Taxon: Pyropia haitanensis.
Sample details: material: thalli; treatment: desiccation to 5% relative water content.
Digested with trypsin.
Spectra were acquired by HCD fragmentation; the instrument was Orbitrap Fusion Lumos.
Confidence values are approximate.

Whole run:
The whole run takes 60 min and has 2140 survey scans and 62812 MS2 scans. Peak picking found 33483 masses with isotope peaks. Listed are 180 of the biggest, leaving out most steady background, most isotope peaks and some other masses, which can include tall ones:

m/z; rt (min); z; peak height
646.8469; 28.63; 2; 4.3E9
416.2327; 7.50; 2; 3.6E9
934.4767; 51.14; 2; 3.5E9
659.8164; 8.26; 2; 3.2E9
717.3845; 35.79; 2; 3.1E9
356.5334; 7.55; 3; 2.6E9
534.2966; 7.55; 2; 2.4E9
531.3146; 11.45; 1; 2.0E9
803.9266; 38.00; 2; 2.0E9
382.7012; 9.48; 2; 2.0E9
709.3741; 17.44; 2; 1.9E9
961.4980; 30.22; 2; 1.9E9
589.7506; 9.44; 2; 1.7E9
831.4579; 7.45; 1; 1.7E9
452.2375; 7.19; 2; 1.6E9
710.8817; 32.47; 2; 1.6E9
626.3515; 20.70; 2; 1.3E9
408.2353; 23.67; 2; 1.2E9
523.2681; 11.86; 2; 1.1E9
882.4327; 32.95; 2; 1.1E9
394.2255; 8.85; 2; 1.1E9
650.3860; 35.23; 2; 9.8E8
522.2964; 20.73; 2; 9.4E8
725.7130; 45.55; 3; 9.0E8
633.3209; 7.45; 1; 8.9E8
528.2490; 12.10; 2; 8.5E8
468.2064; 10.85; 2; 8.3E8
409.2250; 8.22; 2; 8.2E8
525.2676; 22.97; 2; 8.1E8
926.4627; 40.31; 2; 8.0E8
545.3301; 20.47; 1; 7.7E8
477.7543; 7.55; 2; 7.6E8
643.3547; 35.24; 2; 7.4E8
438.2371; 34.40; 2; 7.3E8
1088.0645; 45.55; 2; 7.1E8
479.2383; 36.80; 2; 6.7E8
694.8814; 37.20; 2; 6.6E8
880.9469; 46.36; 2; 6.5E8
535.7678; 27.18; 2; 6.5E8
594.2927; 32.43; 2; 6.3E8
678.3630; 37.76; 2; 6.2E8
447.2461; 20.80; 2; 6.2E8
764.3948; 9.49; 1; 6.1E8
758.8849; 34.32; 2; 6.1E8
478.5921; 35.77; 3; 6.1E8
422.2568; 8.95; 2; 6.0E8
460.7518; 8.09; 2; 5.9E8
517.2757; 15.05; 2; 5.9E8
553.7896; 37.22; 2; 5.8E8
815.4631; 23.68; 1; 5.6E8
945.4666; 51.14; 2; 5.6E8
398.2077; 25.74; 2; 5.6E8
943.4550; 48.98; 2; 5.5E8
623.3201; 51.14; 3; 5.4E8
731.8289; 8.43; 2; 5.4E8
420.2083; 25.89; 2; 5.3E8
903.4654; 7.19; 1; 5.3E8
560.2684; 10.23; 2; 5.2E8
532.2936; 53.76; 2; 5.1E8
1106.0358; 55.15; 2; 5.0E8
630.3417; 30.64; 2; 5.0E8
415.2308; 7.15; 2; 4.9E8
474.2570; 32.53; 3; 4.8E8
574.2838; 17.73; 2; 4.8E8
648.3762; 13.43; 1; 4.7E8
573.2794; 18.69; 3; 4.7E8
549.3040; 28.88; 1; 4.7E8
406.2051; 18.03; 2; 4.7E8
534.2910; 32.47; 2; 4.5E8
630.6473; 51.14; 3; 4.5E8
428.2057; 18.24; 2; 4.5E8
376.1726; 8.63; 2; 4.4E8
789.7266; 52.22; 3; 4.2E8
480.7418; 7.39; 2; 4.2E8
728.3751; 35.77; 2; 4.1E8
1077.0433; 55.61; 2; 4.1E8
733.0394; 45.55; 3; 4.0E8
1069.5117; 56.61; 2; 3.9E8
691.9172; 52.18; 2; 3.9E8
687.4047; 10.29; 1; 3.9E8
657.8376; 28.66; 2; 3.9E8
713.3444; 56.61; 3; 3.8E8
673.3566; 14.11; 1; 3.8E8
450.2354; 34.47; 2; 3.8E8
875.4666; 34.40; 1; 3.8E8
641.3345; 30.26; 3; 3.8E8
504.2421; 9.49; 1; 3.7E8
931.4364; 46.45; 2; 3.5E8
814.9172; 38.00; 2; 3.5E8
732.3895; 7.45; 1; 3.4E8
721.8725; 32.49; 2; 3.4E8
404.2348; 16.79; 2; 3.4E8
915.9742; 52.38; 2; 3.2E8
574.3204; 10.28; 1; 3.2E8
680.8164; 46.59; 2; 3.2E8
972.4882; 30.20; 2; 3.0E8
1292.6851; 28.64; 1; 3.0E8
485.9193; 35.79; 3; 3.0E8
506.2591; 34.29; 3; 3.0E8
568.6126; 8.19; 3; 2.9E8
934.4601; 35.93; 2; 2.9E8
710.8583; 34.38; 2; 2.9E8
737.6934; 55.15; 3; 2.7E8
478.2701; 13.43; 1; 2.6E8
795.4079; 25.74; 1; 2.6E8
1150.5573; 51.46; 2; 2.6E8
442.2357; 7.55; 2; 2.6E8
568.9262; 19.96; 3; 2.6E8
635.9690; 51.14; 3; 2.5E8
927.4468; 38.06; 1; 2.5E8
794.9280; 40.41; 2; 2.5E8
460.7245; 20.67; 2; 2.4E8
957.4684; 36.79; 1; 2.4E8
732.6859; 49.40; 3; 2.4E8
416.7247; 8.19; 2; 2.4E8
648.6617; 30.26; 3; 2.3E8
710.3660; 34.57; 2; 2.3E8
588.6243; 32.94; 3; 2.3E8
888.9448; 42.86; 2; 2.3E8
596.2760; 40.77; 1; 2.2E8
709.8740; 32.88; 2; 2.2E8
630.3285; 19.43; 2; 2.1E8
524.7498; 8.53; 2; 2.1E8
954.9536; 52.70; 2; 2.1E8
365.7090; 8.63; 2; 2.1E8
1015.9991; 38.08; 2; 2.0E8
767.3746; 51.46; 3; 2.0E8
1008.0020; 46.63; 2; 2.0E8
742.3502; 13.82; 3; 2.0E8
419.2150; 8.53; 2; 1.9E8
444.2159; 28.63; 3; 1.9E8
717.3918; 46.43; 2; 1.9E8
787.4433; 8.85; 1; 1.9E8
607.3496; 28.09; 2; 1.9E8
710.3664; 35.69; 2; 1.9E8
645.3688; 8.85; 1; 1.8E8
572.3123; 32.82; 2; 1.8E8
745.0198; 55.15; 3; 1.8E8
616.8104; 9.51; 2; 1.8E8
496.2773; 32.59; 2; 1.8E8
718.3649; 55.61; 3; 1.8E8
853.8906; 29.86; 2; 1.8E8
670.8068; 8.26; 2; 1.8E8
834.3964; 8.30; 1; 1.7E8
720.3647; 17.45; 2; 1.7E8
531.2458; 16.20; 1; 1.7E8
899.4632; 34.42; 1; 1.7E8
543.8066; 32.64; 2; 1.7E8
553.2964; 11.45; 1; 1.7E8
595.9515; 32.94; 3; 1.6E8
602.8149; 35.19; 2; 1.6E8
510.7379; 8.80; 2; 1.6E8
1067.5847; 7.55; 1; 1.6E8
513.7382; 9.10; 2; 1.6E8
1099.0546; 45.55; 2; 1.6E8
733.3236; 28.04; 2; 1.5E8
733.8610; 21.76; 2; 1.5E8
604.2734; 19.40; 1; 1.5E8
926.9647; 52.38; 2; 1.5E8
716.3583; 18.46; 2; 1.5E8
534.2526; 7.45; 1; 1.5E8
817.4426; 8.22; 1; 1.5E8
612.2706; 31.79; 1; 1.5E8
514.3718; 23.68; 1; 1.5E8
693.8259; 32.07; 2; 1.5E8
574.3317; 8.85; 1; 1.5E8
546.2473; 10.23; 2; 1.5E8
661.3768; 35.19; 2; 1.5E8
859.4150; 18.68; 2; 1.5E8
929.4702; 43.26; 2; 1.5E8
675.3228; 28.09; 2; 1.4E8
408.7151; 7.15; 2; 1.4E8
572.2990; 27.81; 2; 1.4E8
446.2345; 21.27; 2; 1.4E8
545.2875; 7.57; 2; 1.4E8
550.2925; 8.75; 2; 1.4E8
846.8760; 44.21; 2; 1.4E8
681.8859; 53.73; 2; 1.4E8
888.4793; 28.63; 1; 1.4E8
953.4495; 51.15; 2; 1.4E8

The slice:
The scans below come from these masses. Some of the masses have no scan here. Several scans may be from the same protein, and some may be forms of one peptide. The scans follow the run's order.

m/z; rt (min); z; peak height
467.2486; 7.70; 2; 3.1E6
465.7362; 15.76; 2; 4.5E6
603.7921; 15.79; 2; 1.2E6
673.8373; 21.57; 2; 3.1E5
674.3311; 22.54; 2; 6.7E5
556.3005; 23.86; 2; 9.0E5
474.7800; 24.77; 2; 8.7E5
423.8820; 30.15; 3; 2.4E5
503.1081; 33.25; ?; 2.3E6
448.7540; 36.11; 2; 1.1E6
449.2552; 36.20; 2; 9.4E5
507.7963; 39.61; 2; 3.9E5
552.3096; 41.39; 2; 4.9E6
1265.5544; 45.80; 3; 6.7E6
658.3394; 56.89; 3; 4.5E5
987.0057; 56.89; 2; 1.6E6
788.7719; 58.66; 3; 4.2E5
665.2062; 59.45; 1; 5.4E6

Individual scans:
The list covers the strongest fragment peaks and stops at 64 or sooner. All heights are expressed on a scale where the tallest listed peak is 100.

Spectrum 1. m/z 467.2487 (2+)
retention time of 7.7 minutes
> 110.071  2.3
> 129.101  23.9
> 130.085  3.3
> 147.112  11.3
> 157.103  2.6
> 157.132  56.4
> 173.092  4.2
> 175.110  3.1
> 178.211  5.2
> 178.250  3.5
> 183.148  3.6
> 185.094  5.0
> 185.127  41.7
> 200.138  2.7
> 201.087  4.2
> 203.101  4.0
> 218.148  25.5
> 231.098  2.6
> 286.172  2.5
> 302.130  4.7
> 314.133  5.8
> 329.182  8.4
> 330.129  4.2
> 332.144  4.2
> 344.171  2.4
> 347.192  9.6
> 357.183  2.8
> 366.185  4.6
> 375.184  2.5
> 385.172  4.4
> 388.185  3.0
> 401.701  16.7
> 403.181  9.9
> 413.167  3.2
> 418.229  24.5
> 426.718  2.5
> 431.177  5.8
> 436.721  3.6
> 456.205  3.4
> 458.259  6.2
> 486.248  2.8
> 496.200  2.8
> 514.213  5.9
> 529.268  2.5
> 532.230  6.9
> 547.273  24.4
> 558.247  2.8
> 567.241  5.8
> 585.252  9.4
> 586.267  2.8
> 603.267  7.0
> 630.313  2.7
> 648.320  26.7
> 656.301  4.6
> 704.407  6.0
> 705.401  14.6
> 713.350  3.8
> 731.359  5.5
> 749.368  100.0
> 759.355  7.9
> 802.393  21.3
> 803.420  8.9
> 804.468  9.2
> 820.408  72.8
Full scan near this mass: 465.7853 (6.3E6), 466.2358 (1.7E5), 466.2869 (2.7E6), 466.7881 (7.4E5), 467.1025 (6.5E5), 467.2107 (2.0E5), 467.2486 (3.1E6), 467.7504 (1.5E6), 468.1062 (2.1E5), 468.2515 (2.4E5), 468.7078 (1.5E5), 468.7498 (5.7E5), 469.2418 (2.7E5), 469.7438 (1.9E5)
Suggested sequence: IATTEAEAK [99%]
Protein: Uncharacterized protein (I4F81_002912, A0ACC3BRV4, Pyropia yezoensis)
Marked peaks:
  147.112 y_1
  218.148 y_2
  347.192 y_3
  418.229 y_4
  547.273 y_5
  648.320 y_6
  749.368 y_7
  375.184 y_7^2
  820.408 y_8
  185.127 b_2
  286.172 b_3
  129.101 y_1-H2O
  130.085 y_1-NH3
  200.138 y_2-H2O
  329.182 y_3-H2O
  529.268 y_5-H2O
  630.313 y_6-H2O
  731.359 y_7-H2O
  366.185 y_7-H2O^2
  802.393 y_8-H2O
  401.701 y_8-H2O^2
  157.132 a_2
  173.092 internal AT
  185.094 internal TT-H2O
  201.087 internal EA
  203.101 internal TT
  231.098 internal TE
  314.133 internal TTE-H2O
  330.129 internal EAE
  332.144 internal TTE
  403.181 internal ATTE
  431.177 internal TEAE

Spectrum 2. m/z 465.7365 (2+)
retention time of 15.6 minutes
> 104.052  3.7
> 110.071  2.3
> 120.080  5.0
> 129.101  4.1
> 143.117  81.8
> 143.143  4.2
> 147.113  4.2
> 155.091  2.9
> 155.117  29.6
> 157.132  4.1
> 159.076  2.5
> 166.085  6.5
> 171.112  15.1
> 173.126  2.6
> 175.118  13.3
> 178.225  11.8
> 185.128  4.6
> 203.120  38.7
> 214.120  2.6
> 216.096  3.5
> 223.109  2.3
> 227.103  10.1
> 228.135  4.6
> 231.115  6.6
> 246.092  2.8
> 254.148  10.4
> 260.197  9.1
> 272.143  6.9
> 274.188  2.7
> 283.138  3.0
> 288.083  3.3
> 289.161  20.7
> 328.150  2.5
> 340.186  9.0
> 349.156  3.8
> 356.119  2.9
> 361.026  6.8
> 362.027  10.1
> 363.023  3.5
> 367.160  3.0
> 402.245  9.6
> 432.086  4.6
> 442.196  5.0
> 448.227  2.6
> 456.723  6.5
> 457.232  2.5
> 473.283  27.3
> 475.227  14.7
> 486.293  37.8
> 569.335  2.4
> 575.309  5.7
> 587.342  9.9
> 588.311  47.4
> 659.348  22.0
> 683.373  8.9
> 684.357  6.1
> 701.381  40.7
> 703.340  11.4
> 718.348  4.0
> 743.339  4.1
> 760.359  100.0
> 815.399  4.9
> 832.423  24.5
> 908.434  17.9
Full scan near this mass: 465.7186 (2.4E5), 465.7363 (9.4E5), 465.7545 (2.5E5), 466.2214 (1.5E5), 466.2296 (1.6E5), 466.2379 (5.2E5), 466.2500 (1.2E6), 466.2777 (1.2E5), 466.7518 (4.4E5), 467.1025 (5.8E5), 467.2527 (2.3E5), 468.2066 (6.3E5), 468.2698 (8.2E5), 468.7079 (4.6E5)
Suggested sequence: GLGDDALNR [99%]
Protein: Uncharacterized protein (I4F81_011051, A0ACC3CFL7, Pyropia yezoensis)
Marked peaks:
  175.118 y_1
  289.161 y_2
  402.245 y_3
  473.283 y_4
  588.311 y_5
  703.340 y_6
  760.359 y_7
  171.112 b_2
  228.135 b_3
  743.339 y_7-NH3
  143.117 a_2
  157.132 internal AL-CO
  185.128 internal AL
  288.083 internal GDD
Probable second peptide in the scan: VMNTPEIK, charge 2, m/z 466.25; its peaks: y_1 147.113, b_2 231.115, y_2 260.197, y_4 486.293, y_5 587.342, y_6 701.381, y_7 832.423

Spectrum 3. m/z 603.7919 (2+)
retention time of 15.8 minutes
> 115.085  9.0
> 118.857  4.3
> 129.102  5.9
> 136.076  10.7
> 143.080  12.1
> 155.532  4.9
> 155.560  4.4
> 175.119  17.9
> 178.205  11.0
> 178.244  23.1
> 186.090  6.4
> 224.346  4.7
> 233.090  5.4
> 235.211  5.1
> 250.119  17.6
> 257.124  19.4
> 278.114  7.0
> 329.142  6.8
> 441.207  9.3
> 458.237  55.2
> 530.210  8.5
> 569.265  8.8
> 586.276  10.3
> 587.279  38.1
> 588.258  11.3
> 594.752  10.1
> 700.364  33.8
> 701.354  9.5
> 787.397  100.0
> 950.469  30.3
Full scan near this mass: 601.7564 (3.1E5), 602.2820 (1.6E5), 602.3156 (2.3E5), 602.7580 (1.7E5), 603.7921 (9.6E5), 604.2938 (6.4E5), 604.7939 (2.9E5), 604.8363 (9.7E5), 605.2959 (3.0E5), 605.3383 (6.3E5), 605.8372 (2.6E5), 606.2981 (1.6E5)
Suggested sequence: AANYSIEPADR [99%]
Protein: Uncharacterized protein (I4F81_002912, A0ACC3BRV4, Pyropia yezoensis)
Marked peaks:
  175.119 y_1
  458.237 y_4
  587.279 y_5
  700.364 y_6
  787.397 y_7
  950.469 y_8
  143.080 b_2
  257.124 b_3
  441.207 y_4-NH3
  569.265 y_5-H2O
  115.085 a_2
  250.119 internal NY-CO
  278.114 internal NY
  136.076 imm. Y

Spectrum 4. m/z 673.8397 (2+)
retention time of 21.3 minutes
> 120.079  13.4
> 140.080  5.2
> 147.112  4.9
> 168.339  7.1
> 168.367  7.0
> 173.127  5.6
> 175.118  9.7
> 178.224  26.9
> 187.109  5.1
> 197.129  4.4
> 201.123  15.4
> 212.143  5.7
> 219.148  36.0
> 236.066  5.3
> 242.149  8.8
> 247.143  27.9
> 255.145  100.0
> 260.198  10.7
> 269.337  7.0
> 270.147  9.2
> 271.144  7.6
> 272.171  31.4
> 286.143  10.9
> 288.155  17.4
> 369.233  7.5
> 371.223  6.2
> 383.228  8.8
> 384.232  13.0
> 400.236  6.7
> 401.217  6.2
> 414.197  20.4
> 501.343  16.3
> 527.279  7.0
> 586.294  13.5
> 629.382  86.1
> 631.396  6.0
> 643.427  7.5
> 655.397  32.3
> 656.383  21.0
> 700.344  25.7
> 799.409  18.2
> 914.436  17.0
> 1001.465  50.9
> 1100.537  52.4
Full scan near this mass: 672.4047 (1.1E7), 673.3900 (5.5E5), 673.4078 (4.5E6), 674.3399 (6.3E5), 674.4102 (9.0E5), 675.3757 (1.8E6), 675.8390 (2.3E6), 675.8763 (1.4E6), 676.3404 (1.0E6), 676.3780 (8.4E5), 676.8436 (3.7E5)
Suggested sequence: FVVSDVNGEQPR [99%]
Protein: Uncharacterized protein (I4F81_002912, A0ACC3BRV4, Pyropia yezoensis)
Marked peaks:
  175.118 y_1
  272.171 y_2
  400.236 y_3
  586.294 y_5
  700.344 y_6
  799.409 y_7
  914.436 y_8
  1001.465 y_9
  1100.537 y_10
  247.143 b_2
  255.145 y_2-NH3
  219.148 a_2
  187.109 internal VS
  120.079 imm. F

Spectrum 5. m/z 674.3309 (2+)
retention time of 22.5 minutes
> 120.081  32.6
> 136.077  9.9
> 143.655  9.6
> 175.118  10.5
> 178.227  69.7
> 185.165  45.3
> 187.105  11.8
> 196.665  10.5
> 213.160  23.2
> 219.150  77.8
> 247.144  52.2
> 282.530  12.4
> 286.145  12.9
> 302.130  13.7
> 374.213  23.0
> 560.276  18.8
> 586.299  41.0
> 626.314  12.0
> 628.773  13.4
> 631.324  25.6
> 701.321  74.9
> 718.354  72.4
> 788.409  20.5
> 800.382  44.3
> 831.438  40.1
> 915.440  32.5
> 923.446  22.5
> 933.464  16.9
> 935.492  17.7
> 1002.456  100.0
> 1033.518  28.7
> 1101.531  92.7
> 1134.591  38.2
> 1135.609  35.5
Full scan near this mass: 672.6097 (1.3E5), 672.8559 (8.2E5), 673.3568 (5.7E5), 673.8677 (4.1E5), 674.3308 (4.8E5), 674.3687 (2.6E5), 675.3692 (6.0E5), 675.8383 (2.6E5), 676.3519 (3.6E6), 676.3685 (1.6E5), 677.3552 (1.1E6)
Compared with scan 4, this peptide measures about 0.98 Da heavier. Recurring here: scan 4's b_2, y_1 and y_5. Shifted by that mass: that scan's y_6 to 701.321, y_7 to 800.382, y_9 to 1002.456, y_10 to 1101.531.
Suggested sequence: FVVSDVN(deam)GEQPR [99%]
Protein: Uncharacterized protein (I4F81_002912, A0ACC3BRV4, Pyropia yezoensis)
Marked peaks:
  175.118 y_1
  586.299 y_5
  701.321 y_6
  800.382 y_7
  1002.456 y_9
  1101.531 y_10
  247.144 b_2
  219.150 a_2
  120.081 imm. F

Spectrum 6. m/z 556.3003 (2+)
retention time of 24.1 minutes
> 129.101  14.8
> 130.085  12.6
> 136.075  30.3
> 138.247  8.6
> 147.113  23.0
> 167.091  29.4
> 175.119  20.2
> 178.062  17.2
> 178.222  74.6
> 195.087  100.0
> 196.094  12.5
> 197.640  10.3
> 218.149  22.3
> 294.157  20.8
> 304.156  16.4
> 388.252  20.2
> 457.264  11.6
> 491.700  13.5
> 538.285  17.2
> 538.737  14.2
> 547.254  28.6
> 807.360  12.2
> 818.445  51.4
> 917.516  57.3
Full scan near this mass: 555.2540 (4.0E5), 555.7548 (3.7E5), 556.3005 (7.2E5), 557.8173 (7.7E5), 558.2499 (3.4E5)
Suggested sequence: GHVDAMIGLAK [90%]
Protein: Uncharacterized protein (I4F81_012651, A0ACC3CK06, Pyropia yezoensis)
Marked peaks:
  147.113 y_1
  218.149 y_2
  388.252 y_4
  818.445 y_8
  917.516 y_9
  195.087 b_2
  294.157 b_3
  129.101 y_1-H2O
  130.085 y_1-NH3
  167.091 a_2

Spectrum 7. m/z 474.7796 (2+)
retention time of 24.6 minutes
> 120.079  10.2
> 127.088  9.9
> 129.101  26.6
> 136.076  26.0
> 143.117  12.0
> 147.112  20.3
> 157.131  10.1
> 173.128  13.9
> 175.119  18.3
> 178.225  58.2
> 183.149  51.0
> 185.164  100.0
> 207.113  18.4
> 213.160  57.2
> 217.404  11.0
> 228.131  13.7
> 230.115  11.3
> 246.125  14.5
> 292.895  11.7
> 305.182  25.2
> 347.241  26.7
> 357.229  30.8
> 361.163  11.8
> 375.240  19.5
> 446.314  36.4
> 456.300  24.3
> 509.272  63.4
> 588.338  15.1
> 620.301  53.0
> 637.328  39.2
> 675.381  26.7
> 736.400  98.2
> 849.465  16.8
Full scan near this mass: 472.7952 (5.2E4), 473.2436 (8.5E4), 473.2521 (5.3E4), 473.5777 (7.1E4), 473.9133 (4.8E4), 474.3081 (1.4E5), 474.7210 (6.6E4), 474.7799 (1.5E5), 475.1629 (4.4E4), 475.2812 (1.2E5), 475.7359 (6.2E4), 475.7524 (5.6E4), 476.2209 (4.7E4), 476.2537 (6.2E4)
Suggested sequence: VLVQGFTGK [99%]
Protein: Uncharacterized protein (I4F81_007711, A0ACC3C613, Pyropia yezoensis)
Marked peaks:
  147.112 y_1
  305.182 y_3
  509.272 y_5
  637.328 y_6
  736.400 y_7
  213.160 b_2
  129.101 y_1-H2O
  620.301 y_6-NH3
  185.164 a_2
  120.079 imm. F

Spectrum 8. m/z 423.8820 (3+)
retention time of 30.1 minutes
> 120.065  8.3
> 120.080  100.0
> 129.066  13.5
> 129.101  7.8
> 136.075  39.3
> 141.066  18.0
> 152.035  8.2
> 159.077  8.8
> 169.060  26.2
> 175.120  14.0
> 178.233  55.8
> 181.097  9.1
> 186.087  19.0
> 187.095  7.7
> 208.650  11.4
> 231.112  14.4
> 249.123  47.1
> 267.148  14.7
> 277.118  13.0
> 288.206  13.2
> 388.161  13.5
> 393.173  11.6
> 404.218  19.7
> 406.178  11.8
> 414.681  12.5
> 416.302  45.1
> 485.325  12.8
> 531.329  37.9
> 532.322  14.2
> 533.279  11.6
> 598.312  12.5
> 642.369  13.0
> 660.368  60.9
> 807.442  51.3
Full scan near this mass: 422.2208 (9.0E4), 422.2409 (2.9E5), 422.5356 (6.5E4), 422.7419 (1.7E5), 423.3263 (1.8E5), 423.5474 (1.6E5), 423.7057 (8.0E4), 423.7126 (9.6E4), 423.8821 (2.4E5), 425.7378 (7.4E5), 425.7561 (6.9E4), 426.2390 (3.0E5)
Suggested sequence: GQEFFEDLRK via the M+1 peak [99%]
Protein: Uncharacterized protein (I4F81_002912, A0ACC3BRV4, Pyropia yezoensis)
Marked peaks:
  416.302 y_3
  208.650 y_3^2
  531.329 y_4
  660.368 y_5
  807.442 y_6
  404.218 y_6^2
  186.087 b_2
  129.101 y_1-H2O
  642.369 y_5-H2O
  533.279 y_8-H2O^2
  169.060 b_2-NH3
  249.123 internal EF-CO
  277.118 internal EF
  120.080 imm. F

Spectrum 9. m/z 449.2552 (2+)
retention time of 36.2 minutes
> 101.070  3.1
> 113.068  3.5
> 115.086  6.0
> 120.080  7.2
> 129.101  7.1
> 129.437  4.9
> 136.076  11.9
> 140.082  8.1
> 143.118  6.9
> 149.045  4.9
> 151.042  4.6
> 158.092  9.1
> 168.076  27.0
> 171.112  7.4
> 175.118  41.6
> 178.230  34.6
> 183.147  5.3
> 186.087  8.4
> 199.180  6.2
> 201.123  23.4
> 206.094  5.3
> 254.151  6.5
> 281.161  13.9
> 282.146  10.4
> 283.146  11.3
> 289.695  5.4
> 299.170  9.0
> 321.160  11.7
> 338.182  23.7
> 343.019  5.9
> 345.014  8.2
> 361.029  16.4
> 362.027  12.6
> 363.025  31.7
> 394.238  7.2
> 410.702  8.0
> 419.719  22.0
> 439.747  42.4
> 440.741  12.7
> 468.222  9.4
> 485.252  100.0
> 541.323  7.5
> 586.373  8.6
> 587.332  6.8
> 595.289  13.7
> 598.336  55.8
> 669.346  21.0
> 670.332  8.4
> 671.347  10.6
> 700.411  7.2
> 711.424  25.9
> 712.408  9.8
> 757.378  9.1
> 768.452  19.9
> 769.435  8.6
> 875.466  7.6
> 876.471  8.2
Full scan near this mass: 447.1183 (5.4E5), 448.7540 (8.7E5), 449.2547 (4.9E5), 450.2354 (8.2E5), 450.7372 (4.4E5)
Suggested sequence: QGLIFYR via the M+1 peak [99%]
Protein: glycine hydroxymethyltransferase (A0A344TB00, Pyropia haitanensis)
Marked peaks:
  175.118 y_1
  338.182 y_2
  485.252 y_3
  598.336 y_4
  711.424 y_5
  768.452 y_6
  186.087 b_2
  299.170 b_3
  321.160 y_2-NH3
  468.222 y_3-NH3
  168.076 b_2-H2O
  281.161 b_3-H2O
  282.146 b_3-NH3
  394.238 b_4-H2O
  541.323 b_5-H2O
  101.070 a_1
  158.092 a_2
  439.747 p-H2O^2
  143.118 internal GL-CO
  171.112 internal GL
  120.080 imm. F
  136.076 imm. Y

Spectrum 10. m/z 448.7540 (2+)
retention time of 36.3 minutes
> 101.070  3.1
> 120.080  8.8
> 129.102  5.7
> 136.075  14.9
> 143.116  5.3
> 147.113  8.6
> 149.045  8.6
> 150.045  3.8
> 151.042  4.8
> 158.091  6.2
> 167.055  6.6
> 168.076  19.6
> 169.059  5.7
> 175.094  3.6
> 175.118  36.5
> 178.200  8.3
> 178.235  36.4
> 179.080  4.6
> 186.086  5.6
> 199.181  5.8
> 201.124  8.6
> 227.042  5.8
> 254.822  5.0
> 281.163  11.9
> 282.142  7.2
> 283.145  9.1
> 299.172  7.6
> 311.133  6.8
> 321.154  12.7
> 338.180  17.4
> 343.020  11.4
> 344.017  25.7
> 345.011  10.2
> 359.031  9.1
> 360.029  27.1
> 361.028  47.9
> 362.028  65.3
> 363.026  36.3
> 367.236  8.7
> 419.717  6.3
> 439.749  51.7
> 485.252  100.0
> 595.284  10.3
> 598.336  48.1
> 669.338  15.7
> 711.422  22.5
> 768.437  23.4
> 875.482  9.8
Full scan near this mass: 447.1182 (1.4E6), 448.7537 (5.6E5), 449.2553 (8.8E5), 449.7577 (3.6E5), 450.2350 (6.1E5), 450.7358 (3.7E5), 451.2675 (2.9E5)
Suggested sequence: QGLIFYR [99%]
Protein: glycine hydroxymethyltransferase (A0A344TB00, Pyropia haitanensis)
Marked peaks:
  175.118 y_1
  338.180 y_2
  485.252 y_3
  598.336 y_4
  711.422 y_5
  768.437 y_6
  186.086 b_2
  299.172 b_3
  321.154 y_2-NH3
  168.076 b_2-H2O
  169.059 b_2-NH3
  281.163 b_3-H2O
  282.142 b_3-NH3
  101.070 a_1
  158.091 a_2
  439.749 p-H2O^2
  120.080 imm. F
  136.075 imm. Y

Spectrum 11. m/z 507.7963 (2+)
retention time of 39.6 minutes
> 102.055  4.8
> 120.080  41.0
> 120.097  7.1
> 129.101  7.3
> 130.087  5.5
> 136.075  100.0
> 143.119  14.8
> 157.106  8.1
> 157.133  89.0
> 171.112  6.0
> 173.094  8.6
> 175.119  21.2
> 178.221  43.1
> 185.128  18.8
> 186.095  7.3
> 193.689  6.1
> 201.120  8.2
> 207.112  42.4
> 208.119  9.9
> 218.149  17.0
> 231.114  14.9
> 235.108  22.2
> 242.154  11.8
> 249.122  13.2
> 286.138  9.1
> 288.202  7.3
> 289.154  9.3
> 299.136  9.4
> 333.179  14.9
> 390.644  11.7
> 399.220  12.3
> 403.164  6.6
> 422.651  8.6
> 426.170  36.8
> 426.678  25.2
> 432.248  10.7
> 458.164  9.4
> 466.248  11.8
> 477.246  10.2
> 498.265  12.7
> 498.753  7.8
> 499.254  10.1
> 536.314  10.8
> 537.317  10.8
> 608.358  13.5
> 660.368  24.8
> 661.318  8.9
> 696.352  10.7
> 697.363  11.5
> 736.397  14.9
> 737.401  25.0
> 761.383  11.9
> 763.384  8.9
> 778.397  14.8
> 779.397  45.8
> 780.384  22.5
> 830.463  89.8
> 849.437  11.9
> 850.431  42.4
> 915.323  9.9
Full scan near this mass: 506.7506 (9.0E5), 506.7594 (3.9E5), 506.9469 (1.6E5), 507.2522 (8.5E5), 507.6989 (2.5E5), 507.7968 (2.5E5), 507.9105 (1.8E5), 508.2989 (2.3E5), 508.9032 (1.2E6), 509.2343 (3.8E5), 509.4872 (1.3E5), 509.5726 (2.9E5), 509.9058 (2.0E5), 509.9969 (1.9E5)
Suggested sequence: AIGLDLVDAK [85%]; or other [15%]
Protein: Uncharacterized protein (I4F81_008685, A0ACC3C859, Pyropia yezoensis)
Marked peaks:
  218.149 y_2
  333.179 y_3
  432.248 y_4
  660.368 y_6
  830.463 y_8
  185.128 b_2
  242.154 b_3
  129.101 y_1-H2O
  130.087 y_1-NH3
  201.120 y_2-NH3
  157.133 a_2

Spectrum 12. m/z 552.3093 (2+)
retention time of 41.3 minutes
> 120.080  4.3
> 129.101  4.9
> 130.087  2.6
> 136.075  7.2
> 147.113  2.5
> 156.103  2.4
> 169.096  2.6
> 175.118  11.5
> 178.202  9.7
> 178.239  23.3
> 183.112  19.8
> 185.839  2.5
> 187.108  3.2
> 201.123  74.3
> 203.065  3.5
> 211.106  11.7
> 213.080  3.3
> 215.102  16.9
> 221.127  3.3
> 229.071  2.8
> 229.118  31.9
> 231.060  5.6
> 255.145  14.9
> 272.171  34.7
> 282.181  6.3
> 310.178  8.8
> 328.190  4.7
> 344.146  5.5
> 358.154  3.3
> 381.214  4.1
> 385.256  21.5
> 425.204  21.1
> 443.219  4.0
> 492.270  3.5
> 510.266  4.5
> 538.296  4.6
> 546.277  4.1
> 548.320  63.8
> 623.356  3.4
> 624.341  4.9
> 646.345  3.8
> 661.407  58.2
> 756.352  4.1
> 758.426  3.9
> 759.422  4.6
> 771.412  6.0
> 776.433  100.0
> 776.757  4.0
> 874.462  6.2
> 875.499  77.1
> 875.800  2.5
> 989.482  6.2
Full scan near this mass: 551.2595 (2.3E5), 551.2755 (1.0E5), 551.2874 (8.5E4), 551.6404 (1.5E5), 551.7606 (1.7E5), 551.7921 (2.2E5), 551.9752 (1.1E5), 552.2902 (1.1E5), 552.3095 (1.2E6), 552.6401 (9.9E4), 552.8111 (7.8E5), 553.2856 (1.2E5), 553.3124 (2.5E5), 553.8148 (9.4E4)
Suggested sequence: EVVDLYIPR [99%]
Protein: Uncharacterized protein (I4F81_011051, A0ACC3CFL7, Pyropia yezoensis)
Marked peaks:
  175.118 y_1
  272.171 y_2
  385.256 y_3
  548.320 y_4
  661.407 y_5
  776.433 y_6
  875.499 y_7
  229.118 b_2
  328.190 b_3
  443.219 b_4
  255.145 y_2-NH3
  758.426 y_6-H2O
  211.106 b_2-H2O
  310.178 b_3-H2O
  425.204 b_4-H2O
  538.296 b_5-H2O
  201.123 a_2
  187.108 internal VD-CO
  215.102 internal VD
  136.075 imm. Y

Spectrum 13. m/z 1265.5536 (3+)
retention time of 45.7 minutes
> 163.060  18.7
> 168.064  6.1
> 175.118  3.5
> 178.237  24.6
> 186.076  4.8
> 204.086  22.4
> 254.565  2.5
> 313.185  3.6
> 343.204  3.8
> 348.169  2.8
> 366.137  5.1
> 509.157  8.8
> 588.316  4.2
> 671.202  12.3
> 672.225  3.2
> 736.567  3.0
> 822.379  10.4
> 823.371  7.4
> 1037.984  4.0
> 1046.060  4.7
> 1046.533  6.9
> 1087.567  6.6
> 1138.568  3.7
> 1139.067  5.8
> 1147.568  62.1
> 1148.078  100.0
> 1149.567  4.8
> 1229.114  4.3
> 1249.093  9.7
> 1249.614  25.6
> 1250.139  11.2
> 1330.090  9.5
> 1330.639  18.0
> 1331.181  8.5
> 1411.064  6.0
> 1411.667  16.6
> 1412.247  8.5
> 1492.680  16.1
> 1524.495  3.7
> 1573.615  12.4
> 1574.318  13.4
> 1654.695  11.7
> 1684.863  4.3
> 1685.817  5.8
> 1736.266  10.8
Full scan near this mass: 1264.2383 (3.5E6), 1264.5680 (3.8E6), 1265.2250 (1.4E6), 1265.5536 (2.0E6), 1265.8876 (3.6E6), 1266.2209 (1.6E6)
Suggested sequence: no peptide assigned

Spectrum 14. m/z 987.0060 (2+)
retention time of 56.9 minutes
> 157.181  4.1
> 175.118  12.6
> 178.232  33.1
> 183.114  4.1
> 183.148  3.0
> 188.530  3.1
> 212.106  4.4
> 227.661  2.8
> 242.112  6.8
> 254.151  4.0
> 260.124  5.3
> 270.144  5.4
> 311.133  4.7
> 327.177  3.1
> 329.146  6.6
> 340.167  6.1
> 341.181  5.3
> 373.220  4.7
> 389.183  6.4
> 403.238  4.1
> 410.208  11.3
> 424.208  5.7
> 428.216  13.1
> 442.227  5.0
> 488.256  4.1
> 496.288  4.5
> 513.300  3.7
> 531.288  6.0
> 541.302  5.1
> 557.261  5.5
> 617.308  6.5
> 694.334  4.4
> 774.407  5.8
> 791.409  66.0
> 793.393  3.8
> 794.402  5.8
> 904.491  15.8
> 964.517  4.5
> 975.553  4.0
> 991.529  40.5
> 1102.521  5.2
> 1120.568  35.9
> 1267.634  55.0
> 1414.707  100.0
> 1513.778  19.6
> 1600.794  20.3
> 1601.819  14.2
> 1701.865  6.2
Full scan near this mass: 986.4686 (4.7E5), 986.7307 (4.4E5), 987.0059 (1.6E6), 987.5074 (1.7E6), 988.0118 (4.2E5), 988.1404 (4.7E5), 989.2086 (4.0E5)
Suggested sequence: ISATSVFFESLPYQVER [99%]
Protein: glycine hydroxymethyltransferase (A0A344TB00, Pyropia haitanensis)
Marked peaks:
  175.118 y_1
  403.238 y_3
  531.288 y_4
  791.409 y_6
  904.491 y_7
  991.529 y_8
  1120.568 y_9
  1267.634 y_10
  1414.707 y_11
  1513.778 y_12
  1600.794 y_13
  1701.865 y_14
  183.114 b_2-H2O
  254.151 b_3-H2O
  442.227 b_5-H2O
  541.302 b_6-H2O
  242.112 internal SAT-H2O
  260.124 internal SAT
  389.183 internal PYQ
  488.256 internal PYQV

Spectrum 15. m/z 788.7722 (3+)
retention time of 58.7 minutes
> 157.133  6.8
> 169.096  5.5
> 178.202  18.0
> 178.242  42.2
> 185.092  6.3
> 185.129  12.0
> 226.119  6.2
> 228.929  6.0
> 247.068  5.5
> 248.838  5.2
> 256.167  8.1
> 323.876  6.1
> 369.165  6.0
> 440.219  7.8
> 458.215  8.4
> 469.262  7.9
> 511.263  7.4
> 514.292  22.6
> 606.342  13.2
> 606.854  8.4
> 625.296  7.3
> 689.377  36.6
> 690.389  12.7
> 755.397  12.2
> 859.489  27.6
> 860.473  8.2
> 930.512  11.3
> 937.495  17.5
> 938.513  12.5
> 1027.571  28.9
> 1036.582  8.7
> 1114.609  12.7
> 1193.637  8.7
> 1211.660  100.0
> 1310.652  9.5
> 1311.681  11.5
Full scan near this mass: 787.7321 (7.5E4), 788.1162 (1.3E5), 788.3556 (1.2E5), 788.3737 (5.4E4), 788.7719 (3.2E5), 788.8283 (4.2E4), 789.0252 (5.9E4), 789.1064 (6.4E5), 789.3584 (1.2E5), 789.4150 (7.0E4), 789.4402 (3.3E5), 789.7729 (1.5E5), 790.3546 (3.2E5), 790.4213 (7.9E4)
Suggested sequence: IAALEAADVTVVPSPAGIGAAMLAR [90%]
Protein: Uncharacterized protein (I4F81_007711, A0ACC3C613, Pyropia yezoensis)
Marked peaks:
  689.377 y_7
  859.489 y_9
  930.512 y_10
  1027.571 y_11
  514.292 y_11^2
  1114.609 y_12
  1211.660 y_13
  606.342 y_13^2
  185.129 b_2
  256.167 b_3
  755.397 b_8
  1193.637 y_13-H2O
  937.495 b_10-H2O
  1036.582 b_11-H2O
  157.133 a_2
  185.092 internal PS
  226.119 internal PAG

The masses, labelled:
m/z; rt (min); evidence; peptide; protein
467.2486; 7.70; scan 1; IATTEAEAK; Uncharacterized protein (A0ACC3BRV4)
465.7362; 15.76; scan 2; GLGDDALNR; Uncharacterized protein (A0ACC3CFL7)
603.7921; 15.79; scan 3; AANYSIEPADR; Uncharacterized protein (A0ACC3BRV4)
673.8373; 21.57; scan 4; FVVSDVNGEQPR; Uncharacterized protein (A0ACC3BRV4)
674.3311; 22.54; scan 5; FVVSDVN(deam)GEQPR; Uncharacterized protein (A0ACC3BRV4)
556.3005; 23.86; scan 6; GHVDAMIGLAK; Uncharacterized protein (A0ACC3CK06)
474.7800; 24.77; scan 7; VLVQGFTGK; Uncharacterized protein (A0ACC3C613)
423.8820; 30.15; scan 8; GQEFFEDLRK via the M+1 peak; Uncharacterized protein (A0ACC3BRV4)
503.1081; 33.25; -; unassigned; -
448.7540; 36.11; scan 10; QGLIFYR; glycine hydroxymethyltransferase (A0A344TB00)
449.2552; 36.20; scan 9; QGLIFYR via the M+1 peak; glycine hydroxymethyltransferase (A0A344TB00)
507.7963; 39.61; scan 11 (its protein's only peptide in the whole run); AIGLDLVDAK; Uncharacterized protein (A0ACC3C859) (rests on one peptide)
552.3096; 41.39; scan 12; EVVDLYIPR; Uncharacterized protein (A0ACC3CFL7)
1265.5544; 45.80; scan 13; unassigned; -
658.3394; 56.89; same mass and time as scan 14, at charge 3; ISATSVFFESLPYQVER; glycine hydroxymethyltransferase (A0A344TB00)
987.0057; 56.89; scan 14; ISATSVFFESLPYQVER; glycine hydroxymethyltransferase (A0A344TB00)
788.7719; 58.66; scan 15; IAALEAADVTVVPSPAGIGAAMLAR; Uncharacterized protein (A0ACC3C613)
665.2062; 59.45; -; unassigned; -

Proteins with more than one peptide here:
- Scans 1, 3, 4, 5 and 8: 4 peptides of Uncharacterized protein (I4F81_002912, A0ACC3BRV4, Pyropia yezoensis). These scans cover residues 187-198, 654-663, 793-801 and 861-871 of its 1081 residues.
- Scans 2 and 12: 2 peptides of Uncharacterized protein (I4F81_011051, A0ACC3CFL7, Pyropia yezoensis). These scans cover residues 7-15 and 62-70 of its 86 residues.
- Scans 7 and 15: 2 peptides of Uncharacterized protein (I4F81_007711, A0ACC3C613, Pyropia yezoensis). These scans cover residues 256-264 and 509-533 of its 538 residues.
- Scans 9, 10 and 14: 2 peptides of glycine hydroxymethyltransferase (A0A344TB00, Pyropia haitanensis). These scans cover residues 157-173 and 261-267 of its 465 residues.